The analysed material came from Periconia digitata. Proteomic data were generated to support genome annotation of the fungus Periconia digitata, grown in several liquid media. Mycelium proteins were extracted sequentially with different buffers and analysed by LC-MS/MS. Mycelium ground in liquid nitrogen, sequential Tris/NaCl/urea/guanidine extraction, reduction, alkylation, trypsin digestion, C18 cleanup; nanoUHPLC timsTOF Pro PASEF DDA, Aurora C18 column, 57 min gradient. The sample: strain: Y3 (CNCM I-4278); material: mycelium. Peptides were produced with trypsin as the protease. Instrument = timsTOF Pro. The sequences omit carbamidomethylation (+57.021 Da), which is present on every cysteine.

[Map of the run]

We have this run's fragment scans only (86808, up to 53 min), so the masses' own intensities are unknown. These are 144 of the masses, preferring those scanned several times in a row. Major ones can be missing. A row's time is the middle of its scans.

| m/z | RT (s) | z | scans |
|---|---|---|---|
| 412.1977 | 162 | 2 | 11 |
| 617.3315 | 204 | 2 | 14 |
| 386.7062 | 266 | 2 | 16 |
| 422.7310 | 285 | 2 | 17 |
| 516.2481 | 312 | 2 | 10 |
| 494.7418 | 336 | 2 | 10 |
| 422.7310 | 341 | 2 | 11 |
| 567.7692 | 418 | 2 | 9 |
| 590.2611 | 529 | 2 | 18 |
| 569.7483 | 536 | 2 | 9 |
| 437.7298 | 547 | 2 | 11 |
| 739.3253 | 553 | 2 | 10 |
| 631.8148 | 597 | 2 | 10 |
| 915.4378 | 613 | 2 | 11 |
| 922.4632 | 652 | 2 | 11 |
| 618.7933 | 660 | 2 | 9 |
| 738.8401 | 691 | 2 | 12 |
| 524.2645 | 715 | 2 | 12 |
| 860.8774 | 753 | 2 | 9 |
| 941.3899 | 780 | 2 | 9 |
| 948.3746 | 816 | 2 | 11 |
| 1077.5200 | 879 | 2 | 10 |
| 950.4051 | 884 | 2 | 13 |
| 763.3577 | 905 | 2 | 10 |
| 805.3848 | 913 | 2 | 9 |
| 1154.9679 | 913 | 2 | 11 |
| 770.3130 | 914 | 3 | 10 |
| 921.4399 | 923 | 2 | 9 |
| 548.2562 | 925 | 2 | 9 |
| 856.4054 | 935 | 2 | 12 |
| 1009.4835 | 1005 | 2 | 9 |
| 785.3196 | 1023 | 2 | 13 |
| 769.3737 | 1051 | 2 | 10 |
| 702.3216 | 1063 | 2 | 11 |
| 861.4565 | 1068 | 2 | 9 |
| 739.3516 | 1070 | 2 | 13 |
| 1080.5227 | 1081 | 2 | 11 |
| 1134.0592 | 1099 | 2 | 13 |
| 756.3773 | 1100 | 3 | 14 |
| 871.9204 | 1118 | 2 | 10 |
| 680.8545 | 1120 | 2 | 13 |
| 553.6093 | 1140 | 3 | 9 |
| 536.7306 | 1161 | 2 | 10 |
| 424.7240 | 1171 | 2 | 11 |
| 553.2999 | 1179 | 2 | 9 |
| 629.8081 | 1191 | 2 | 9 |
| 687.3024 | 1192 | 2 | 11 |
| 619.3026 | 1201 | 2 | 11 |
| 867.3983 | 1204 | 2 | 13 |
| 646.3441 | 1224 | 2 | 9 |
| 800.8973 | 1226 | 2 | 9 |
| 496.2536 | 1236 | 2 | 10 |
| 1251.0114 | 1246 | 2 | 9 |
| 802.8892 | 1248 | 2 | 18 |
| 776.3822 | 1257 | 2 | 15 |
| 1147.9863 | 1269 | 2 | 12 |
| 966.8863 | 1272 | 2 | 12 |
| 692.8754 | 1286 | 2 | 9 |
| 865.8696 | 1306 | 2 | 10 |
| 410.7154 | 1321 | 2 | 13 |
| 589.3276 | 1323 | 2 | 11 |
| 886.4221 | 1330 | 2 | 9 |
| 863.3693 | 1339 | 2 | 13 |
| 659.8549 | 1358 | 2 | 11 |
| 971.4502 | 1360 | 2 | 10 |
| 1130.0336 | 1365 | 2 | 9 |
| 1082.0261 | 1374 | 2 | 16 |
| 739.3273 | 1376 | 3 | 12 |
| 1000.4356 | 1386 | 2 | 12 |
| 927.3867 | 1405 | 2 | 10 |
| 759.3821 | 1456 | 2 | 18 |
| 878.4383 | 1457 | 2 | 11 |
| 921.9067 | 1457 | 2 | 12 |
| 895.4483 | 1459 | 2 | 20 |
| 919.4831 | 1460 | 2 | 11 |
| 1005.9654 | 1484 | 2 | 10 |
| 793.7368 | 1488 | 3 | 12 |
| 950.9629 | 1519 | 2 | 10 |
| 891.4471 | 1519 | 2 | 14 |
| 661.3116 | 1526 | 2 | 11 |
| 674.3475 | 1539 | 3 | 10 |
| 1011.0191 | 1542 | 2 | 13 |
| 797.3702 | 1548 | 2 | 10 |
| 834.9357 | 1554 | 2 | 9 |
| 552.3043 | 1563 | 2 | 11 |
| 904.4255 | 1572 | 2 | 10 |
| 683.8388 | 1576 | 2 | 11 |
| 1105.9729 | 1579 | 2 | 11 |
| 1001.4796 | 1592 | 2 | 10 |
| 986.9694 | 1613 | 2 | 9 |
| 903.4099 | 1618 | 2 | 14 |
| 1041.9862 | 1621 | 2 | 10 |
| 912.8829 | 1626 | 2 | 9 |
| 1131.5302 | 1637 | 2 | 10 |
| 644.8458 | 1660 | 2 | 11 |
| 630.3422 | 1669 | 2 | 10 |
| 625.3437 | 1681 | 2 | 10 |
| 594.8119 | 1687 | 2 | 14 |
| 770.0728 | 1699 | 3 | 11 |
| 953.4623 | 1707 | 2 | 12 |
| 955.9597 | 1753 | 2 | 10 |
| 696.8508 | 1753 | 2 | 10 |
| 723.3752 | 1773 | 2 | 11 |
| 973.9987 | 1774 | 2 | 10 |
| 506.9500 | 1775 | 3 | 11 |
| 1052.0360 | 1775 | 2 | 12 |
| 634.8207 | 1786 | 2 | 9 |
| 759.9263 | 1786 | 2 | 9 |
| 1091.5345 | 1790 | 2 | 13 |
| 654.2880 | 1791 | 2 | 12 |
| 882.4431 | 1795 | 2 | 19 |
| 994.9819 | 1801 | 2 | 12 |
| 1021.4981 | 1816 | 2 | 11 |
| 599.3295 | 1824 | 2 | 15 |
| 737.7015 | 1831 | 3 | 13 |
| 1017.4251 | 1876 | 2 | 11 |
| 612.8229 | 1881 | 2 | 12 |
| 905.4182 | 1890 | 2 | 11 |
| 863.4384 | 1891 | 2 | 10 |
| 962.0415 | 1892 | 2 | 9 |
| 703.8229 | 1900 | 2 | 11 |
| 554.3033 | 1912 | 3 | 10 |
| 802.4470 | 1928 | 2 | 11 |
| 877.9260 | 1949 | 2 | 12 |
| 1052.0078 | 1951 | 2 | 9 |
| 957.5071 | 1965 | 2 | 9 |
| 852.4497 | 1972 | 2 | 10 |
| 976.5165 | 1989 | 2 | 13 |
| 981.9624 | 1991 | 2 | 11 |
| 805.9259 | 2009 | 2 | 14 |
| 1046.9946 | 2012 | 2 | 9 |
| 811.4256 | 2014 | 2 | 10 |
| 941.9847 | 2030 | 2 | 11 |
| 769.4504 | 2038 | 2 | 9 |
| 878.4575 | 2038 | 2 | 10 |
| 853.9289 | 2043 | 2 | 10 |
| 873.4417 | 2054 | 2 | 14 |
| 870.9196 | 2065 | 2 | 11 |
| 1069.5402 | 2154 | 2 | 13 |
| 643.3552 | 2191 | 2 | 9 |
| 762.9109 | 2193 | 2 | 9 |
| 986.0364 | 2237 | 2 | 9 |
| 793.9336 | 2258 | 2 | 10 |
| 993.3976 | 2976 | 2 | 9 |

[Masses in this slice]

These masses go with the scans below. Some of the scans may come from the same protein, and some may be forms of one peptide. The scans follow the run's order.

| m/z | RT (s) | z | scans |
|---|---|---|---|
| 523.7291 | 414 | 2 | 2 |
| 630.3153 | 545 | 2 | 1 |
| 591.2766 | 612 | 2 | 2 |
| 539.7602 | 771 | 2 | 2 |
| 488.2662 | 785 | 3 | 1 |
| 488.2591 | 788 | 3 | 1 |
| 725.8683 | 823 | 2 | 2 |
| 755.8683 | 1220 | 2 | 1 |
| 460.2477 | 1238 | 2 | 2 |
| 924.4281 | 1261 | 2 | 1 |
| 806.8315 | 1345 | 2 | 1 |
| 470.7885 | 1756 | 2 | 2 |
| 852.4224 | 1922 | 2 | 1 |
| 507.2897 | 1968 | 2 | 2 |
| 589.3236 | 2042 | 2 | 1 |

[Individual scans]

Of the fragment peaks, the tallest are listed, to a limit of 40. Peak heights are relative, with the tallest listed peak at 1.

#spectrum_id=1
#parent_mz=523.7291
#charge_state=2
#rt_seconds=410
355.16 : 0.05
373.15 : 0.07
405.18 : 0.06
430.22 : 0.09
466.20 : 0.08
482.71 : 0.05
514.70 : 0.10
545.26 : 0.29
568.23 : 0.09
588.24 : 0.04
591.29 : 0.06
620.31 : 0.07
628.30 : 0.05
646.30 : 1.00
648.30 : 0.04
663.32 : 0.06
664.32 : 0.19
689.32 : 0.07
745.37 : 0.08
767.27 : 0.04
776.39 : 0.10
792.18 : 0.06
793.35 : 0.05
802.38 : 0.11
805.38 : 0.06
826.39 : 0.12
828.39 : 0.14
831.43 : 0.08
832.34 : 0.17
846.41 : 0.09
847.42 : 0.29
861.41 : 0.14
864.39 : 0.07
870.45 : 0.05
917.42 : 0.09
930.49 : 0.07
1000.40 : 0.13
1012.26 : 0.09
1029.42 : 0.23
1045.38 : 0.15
Ion assignments: 545.26 -> y5 | 628.30 -> y6-H2O | 646.30 -> y6 | 745.37 -> y7 | 917.42 -> y9
Candidate sequences:
* EGDVTDEGPK: 90%

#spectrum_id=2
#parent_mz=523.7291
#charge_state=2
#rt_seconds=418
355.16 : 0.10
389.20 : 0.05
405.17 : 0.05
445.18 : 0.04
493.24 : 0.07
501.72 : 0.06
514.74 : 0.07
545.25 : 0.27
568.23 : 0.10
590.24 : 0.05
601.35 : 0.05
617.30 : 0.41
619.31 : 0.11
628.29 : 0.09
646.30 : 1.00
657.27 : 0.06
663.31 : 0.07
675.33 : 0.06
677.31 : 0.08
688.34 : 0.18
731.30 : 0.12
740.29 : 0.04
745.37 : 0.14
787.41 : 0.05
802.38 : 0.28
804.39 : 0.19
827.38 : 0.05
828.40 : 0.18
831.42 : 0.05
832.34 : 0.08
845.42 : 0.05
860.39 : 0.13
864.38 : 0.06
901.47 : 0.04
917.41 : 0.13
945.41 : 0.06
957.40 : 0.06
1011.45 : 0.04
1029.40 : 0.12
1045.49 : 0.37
The same precursor as scan 1 and at about the same time. Shared peaks include that scan's y5, y6, y7 and y9.
Ion assignments: 545.25 -> y5 | 628.29 -> y6-H2O | 646.30 -> y6 | 745.37 -> y7 | 860.39 -> y8 | 917.41 -> y9
Candidate sequences:
* EGDVTDEGPK: 99%

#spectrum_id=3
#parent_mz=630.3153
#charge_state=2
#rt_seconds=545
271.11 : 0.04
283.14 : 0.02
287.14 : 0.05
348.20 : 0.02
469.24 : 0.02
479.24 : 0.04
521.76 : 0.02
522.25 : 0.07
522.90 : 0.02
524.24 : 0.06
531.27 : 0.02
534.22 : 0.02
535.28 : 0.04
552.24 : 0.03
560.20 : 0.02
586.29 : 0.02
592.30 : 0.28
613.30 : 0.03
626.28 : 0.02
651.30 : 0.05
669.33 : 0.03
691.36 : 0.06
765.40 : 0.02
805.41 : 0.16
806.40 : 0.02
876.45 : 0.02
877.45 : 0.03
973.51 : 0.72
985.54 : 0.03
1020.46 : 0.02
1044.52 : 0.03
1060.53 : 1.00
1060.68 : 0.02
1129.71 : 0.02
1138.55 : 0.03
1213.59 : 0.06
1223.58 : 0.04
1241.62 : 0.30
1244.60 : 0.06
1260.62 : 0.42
Ion assignments: 283.14 -> PAN internal | 521.76 -> y11-H2O++ | 522.25 -> y11-NH3++ | 535.28 -> y5 | 552.24 -> b6-NH3 | 586.29 -> y12-NH3++ | 592.30 -> y6 | 651.30 -> b7-NH3 | 691.36 -> y7 | 805.41 -> y8 | 876.45 -> y9 | 973.51 -> y10 | 1060.53 -> y11
Candidate sequences:
* AQSPANVGSTTAR: 99%

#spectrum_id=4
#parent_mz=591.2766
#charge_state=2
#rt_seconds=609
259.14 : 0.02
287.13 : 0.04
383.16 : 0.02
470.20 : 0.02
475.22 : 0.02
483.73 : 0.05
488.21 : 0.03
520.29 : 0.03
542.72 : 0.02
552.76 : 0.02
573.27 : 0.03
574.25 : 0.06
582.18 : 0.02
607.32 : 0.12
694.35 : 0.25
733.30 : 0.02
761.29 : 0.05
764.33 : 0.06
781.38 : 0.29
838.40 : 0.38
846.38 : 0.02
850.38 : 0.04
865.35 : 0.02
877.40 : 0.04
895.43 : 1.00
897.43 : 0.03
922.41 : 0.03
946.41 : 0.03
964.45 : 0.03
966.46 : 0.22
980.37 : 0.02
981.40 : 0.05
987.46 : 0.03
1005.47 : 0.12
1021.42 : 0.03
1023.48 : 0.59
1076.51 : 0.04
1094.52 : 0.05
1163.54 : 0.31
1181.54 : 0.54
Ion assignments: 259.14 -> a4 | 287.13 -> b4 | 383.16 -> b6-H2O | 470.20 -> b7-H2O | 475.22 -> y10-NH3++ | 483.73 -> y10++ | 488.21 -> b7 | 520.29 -> y4 | 607.32 -> y5 | 694.35 -> y6 | 781.38 -> y7 | 838.40 -> y8 | 895.43 -> y9 | 966.46 -> y10 | 1005.47 -> y11-H2O | 1023.48 -> y11 | 1076.51 -> y12-H2O | 1094.52 -> y12
Candidate sequences:
* SAGAGGSSSTMLR: 99%

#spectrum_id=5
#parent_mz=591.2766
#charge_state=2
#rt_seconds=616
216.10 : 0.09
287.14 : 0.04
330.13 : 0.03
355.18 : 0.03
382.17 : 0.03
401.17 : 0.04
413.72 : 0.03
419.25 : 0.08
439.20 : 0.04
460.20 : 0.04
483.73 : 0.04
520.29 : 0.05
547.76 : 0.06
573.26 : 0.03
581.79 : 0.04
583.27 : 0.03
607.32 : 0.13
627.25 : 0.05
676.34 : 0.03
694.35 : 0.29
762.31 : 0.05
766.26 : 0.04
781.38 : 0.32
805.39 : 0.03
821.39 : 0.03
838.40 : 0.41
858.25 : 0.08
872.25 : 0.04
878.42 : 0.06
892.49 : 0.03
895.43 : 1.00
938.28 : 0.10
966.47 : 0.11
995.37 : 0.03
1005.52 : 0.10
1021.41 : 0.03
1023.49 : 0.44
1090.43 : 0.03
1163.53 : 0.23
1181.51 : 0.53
The same precursor as scan 4 and at about the same time. The peaks in common include that scan's y5, y6, y7, y8, y9, y10, y10++ and y11.
Ion assignments: 216.10 -> b3 | 287.14 -> b4 | 401.17 -> b6 | 439.20 -> y9-H2O++ | 483.73 -> y10++ | 520.29 -> y4 | 547.76 -> y12++ | 607.32 -> y5 | 676.34 -> y6-H2O | 694.35 -> y6 | 781.38 -> y7 | 821.39 -> y8-NH3 | 838.40 -> y8 | 895.43 -> y9 | 966.47 -> y10 | 1023.49 -> y11
Candidate sequences:
* SAGAGGSSSTMLR: 99%

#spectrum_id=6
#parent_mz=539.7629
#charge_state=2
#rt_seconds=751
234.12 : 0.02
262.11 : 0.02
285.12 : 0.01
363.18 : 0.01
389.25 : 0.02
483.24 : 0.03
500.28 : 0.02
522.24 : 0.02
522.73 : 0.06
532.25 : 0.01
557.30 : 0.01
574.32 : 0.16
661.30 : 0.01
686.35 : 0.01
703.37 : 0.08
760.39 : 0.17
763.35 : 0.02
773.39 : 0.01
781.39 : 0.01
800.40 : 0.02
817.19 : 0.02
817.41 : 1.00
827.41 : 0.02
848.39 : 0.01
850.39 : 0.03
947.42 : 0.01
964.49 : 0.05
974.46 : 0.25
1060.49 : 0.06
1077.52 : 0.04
Ion assignments: 234.12 -> a2 | 262.11 -> b2 | 389.25 -> y3 | 500.28 -> y4-NH3 | 557.30 -> y5-NH3 | 574.32 -> y5 | 686.35 -> y6-NH3 | 703.37 -> y6 | 760.39 -> y7 | 800.40 -> y8-NH3 | 817.41 -> y8 | 964.49 -> y9
Candidate sequences:
* NFGGEGQTLR: 99%

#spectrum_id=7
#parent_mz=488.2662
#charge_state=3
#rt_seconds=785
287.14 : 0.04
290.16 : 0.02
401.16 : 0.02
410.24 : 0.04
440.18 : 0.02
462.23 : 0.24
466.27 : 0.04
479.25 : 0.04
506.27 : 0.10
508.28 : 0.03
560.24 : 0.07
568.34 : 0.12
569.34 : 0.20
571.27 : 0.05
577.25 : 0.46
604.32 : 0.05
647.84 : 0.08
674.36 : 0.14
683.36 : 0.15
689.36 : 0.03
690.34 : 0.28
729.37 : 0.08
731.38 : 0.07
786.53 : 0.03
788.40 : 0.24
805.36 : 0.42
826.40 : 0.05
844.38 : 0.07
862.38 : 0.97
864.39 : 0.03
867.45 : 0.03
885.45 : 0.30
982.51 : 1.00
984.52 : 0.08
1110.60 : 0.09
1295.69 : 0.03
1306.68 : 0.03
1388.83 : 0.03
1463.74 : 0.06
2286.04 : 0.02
Ion assignments: 410.24 -> SPKP internal | 506.27 -> y4 | 604.32 -> y12++ | 647.84 -> y13++ | 674.36 -> y6 | 683.36 -> y14++ | 731.38 -> y7 | 788.40 -> y8 | 867.45 -> y9-H2O | 885.45 -> y9 | 982.51 -> y10 | 1110.60 -> y11
Candidate sequences:
* PASPKPPGGPATVMR: 99%

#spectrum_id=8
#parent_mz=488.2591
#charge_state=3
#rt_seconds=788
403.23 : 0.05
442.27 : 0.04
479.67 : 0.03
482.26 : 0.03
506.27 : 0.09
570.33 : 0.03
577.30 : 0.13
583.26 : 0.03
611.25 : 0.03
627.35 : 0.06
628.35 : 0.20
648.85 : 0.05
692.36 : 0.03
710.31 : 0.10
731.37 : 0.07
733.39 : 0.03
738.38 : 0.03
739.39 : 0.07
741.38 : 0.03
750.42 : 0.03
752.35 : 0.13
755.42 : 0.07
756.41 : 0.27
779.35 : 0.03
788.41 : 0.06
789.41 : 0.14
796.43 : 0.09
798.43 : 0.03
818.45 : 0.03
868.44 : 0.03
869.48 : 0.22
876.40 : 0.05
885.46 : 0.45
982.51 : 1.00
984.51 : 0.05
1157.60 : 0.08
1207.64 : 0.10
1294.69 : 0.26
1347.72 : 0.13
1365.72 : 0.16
Same precursor as scan 7 and at about the same time. Shared peaks include scan 7's y4, y7, y8, y9 and y10.
Ion assignments: 403.23 -> y12+++ | 482.26 -> parent-H2O+++ | 506.27 -> y4 | 577.30 -> y5 | 731.37 -> y7 | 788.41 -> y8 | 789.41 -> b9 | 868.44 -> y9-NH3 | 885.46 -> y9 | 982.51 -> y10 | 1207.64 -> y12 | 1294.69 -> y13 | 1347.72 -> y14-H2O | 1365.72 -> y14
Candidate sequences:
* PASPKPPGGPATVMR: 99%

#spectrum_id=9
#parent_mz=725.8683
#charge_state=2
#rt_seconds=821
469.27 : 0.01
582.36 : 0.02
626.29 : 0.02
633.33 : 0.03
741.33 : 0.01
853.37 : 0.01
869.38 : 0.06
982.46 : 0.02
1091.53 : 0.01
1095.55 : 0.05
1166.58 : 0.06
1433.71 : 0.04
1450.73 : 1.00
Ion assignments: 469.27 -> b5 | 582.36 -> b6 | 626.29 -> y5 | 633.33 -> y11++ | 741.33 -> y6 | 869.38 -> y7 | 982.46 -> y8 | 1091.53 -> b10 | 1095.55 -> y9 | 1166.58 -> y10 | 1450.73 -> parent
Candidate sequences:
* GQVALLQDHENAR: 99%

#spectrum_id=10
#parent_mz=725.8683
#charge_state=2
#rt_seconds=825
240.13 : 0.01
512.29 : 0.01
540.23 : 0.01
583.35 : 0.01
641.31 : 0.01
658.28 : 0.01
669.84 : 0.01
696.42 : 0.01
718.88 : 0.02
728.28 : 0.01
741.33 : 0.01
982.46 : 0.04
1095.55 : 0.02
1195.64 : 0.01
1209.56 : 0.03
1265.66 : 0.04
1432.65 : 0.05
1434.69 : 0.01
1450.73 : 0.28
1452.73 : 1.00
The same precursor as scan 9 and at about the same time. Recurring here: that scan's y6, y8 and y9.
Ion assignments: 741.33 -> y6 | 982.46 -> y8 | 1095.55 -> y9 | 1265.66 -> y11
Candidate sequences:
* GQVALLQDHENAR: 90%

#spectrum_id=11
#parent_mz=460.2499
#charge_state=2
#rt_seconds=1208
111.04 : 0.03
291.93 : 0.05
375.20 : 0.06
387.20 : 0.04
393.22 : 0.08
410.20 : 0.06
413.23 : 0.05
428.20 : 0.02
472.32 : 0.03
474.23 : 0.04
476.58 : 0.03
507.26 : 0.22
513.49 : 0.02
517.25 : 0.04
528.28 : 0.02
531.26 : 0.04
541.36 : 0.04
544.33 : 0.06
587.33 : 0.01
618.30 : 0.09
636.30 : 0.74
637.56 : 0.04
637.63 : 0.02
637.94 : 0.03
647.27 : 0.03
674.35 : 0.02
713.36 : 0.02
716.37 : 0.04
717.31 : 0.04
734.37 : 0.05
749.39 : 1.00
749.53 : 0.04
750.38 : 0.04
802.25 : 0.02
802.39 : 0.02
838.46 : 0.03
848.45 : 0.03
Ion assignments: 375.20 -> y6++ | 393.22 -> y3 | 413.23 -> b4 | 507.26 -> y4 | 636.30 -> y5 | 749.39 -> y6 | 848.45 -> y7
Candidate sequences:
* AVLENAFR: 99%

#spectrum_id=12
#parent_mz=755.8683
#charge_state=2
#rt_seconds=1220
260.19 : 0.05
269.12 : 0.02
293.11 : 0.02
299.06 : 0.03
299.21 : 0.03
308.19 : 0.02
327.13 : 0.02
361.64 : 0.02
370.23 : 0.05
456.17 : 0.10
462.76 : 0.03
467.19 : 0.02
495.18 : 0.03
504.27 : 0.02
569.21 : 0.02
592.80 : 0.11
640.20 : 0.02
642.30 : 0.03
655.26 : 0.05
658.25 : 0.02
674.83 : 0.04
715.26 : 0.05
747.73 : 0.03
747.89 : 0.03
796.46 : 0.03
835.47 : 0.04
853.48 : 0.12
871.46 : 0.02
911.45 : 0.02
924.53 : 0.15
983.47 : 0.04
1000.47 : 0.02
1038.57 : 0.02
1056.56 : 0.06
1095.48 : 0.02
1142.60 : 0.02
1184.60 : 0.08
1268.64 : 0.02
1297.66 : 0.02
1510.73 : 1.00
Ion assignments: 260.19 -> y2 | 370.23 -> y7++ | 456.17 -> b3 | 592.80 -> y12++ | 658.25 -> b5 | 715.26 -> b6 | 796.46 -> y8 | 835.47 -> y9-H2O | 853.48 -> y9 | 924.53 -> y10 | 1184.60 -> y12 | 1510.73 -> parent
Candidate sequences:
* YYEMAGGAHLGTIK: 99%

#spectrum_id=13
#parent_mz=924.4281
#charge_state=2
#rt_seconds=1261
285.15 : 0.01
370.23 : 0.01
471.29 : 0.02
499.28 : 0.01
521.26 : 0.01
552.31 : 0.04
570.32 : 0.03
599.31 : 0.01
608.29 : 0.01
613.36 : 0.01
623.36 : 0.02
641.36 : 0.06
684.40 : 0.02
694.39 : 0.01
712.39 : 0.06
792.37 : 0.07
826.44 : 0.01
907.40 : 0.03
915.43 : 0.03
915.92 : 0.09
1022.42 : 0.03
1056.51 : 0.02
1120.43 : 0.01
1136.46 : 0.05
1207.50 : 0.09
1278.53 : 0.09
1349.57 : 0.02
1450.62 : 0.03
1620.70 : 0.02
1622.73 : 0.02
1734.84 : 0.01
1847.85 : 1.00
Ion assignments: 285.15 -> b4 | 471.29 -> a6 | 499.28 -> b6 | 521.26 -> y5 | 552.31 -> b7-H2O | 570.32 -> b7 | 608.29 -> y6 | 613.36 -> a8 | 623.36 -> b8-H2O | 641.36 -> b8 | 684.40 -> a9 | 694.39 -> b9-H2O | 712.39 -> b9 | 792.37 -> y8 | 826.44 -> b10 | 907.40 -> y9 | 915.43 -> parent-H2O++ | 915.92 -> parent-NH3++ | 1022.42 -> y10 | 1056.51 -> b12 | 1136.46 -> y11 | 1207.50 -> y12 | 1278.53 -> y13 | 1349.57 -> y14 | 1450.62 -> y15 | 1620.70 -> y17 | 1847.85 -> parent
Candidate sequences:
* GGLGLTAAANDDPSSTDASK: 99%

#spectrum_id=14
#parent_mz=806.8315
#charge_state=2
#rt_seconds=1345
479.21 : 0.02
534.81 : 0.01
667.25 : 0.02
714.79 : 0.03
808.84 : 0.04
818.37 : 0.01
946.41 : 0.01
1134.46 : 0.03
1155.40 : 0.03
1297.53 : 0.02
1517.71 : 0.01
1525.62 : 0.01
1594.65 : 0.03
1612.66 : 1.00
Ion assignments: 667.25 -> b6 | 714.79 -> y12++ | 946.41 -> y8 | 1134.46 -> y10 | 1155.40 -> b10 | 1297.53 -> y11 | 1525.62 -> y13 | 1612.66 -> parent
Candidate sequences:
* SPMYGMEDEDPSVR: 90%

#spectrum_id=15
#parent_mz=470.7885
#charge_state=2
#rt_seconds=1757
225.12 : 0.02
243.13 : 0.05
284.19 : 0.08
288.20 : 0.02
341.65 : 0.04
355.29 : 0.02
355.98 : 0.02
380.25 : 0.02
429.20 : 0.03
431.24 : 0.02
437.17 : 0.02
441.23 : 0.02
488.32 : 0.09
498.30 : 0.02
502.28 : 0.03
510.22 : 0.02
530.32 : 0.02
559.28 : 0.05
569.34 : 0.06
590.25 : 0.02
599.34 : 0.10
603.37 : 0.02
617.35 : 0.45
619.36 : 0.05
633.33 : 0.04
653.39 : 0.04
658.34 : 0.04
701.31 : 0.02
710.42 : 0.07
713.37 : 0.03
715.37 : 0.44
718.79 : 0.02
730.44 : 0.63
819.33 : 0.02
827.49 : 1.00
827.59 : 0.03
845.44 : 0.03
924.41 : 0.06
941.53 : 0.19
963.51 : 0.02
Ion assignments: 225.12 -> LE-H2O internal | 243.13 -> LE internal | 288.20 -> y2 | 441.23 -> PLET internal | 488.32 -> y4 | 599.34 -> y5-H2O | 617.35 -> y5 | 653.39 -> b6 | 730.44 -> y6 | 827.49 -> y7
Candidate sequences:
* LPLETVLR: 90%

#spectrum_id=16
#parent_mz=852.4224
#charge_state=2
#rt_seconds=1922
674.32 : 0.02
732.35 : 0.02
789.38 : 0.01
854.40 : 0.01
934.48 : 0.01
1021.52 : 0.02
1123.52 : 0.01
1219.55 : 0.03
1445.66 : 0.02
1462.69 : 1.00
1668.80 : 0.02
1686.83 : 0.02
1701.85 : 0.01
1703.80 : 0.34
Ion assignments: 674.32 -> y6 | 934.48 -> y8 | 1021.52 -> y9 | 1445.66 -> y13-NH3 | 1462.69 -> y13
Candidate sequences:
* LQPQDTSFLDISDPK: 90%

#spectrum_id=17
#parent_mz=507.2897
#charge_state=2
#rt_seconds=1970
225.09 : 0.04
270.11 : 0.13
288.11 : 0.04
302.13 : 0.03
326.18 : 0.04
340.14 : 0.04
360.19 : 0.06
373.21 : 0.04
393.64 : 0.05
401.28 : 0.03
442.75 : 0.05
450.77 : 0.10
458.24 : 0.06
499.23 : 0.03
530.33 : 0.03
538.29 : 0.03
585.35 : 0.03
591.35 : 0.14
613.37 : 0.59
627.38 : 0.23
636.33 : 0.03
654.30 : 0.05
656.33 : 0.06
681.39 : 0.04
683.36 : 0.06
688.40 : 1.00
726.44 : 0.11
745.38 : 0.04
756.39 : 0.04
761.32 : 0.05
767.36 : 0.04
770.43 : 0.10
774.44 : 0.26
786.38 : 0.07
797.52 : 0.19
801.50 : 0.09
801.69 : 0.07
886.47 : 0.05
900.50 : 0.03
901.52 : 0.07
Ion assignments: 326.18 -> b3 | 591.35 -> y5 | 688.40 -> y6 | 801.50 -> y7
Candidate sequences:
* DPLPAVVFR: 85%

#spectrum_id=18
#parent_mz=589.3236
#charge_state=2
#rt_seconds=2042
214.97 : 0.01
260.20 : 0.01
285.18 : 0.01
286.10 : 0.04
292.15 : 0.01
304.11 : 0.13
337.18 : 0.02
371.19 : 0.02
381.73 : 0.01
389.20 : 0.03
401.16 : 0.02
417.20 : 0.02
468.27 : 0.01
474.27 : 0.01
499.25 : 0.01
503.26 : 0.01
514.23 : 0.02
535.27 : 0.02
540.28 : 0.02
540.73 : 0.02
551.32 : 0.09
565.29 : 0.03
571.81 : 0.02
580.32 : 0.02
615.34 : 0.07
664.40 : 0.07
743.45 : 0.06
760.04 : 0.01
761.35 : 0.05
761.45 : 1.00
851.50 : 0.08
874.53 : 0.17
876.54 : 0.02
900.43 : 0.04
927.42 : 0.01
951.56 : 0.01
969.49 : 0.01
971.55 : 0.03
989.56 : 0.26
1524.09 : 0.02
Ion assignments: 260.20 -> y2 | 304.11 -> b3 | 389.20 -> a4 | 417.20 -> b4 | 551.32 -> y5 | 580.32 -> parent-H2O++ | 615.34 -> PLGSFI internal | 664.40 -> y6 | 743.45 -> y7-H2O | 761.45 -> y7 | 874.53 -> y8 | 900.43 -> b9-H2O | 971.55 -> y9-H2O | 989.56 -> y9
Candidate sequences:
* STDLPLGSFIK: 99%

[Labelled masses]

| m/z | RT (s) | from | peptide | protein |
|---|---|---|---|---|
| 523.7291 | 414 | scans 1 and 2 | EGDVTDEGPK | Ubiquitin fusion degradation protein 1 (A0A9W4XIN7) |
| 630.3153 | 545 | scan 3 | AQSPANVGSTTAR | Protein transport protein Sec61 subunit beta (A0A9W4UK12) |
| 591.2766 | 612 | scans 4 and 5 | SAGAGGSSSTMLR | Protein transport protein Sec61 subunit beta (A0A9W4UK12) |
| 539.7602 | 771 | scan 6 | NFGGEGQTLR | Ubiquitin fusion degradation protein 1 (A0A9W4XIN7) |
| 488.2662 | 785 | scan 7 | PASPKPPGGPATVMR | Protein transport protein Sec61 subunit beta (A0A9W4UK12) |
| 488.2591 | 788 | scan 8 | PASPKPPGGPATVMR | Protein transport protein Sec61 subunit beta (A0A9W4UK12) |
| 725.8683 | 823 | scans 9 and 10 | GQVALLQDHENAR | Mitochondrial carrier (A0A9W4XRH3) |
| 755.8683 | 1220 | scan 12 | YYEMAGGAHLGTIK | RhoGAP-domain-containing protein (A0A9W4UTH5) |
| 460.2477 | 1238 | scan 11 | AVLENAFR | Ubiquitin fusion degradation protein 1 (A0A9W4XIN7) |
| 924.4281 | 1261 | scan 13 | GGLGLTAAANDDPSSTDASK | RhoGAP-domain-containing protein (A0A9W4UTH5) |
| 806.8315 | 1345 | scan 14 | SPMYGMEDEDPSVR | Mitochondrial carrier (A0A9W4XRH3) |
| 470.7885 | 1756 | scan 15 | LPLETVLR | Mitochondrial carrier (A0A9W4XRH3) |
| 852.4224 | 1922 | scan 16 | LQPQDTSFLDISDPK | Ubiquitin fusion degradation protein 1 (A0A9W4XIN7) |
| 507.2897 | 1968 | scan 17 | DPLPAVVFR | RhoGAP-domain-containing protein (A0A9W4UTH5) |
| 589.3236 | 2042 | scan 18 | STDLPLGSFIK | Ubiquitin fusion degradation protein 1 (A0A9W4XIN7) |

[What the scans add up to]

- Scans 1, 2, 6, 11, 16 and 18: 5 peptides of Ubiquitin fusion degradation protein 1 (PDIGIT_LOCUS6417, A0A9W4XIN7). These scans cover residues 148-181 and 356-375 of its 381 residues.
- Scans 3, 4, 5, 7 and 8: 3 peptides of Protein transport protein Sec61 subunit beta (PDIGIT_LOCUS10502, A0A9W4UK12). These scans cover residues 6-33 and 54-66 of its 169 residues.
- Scans 9, 10, 14 and 15: 3 peptides of Mitochondrial carrier (PDIGIT_LOCUS3099, A0A9W4XRH3). These scans cover residues 394-401, 403-415 and 433-446 of its 546 residues.
- Scans 12, 13 and 17: 3 peptides of RhoGAP-domain-containing protein (PDIGIT_LOCUS14970, A0A9W4UTH5). These scans cover residues 423-442, 955-968 and 1220-1228 of its 1561 residues.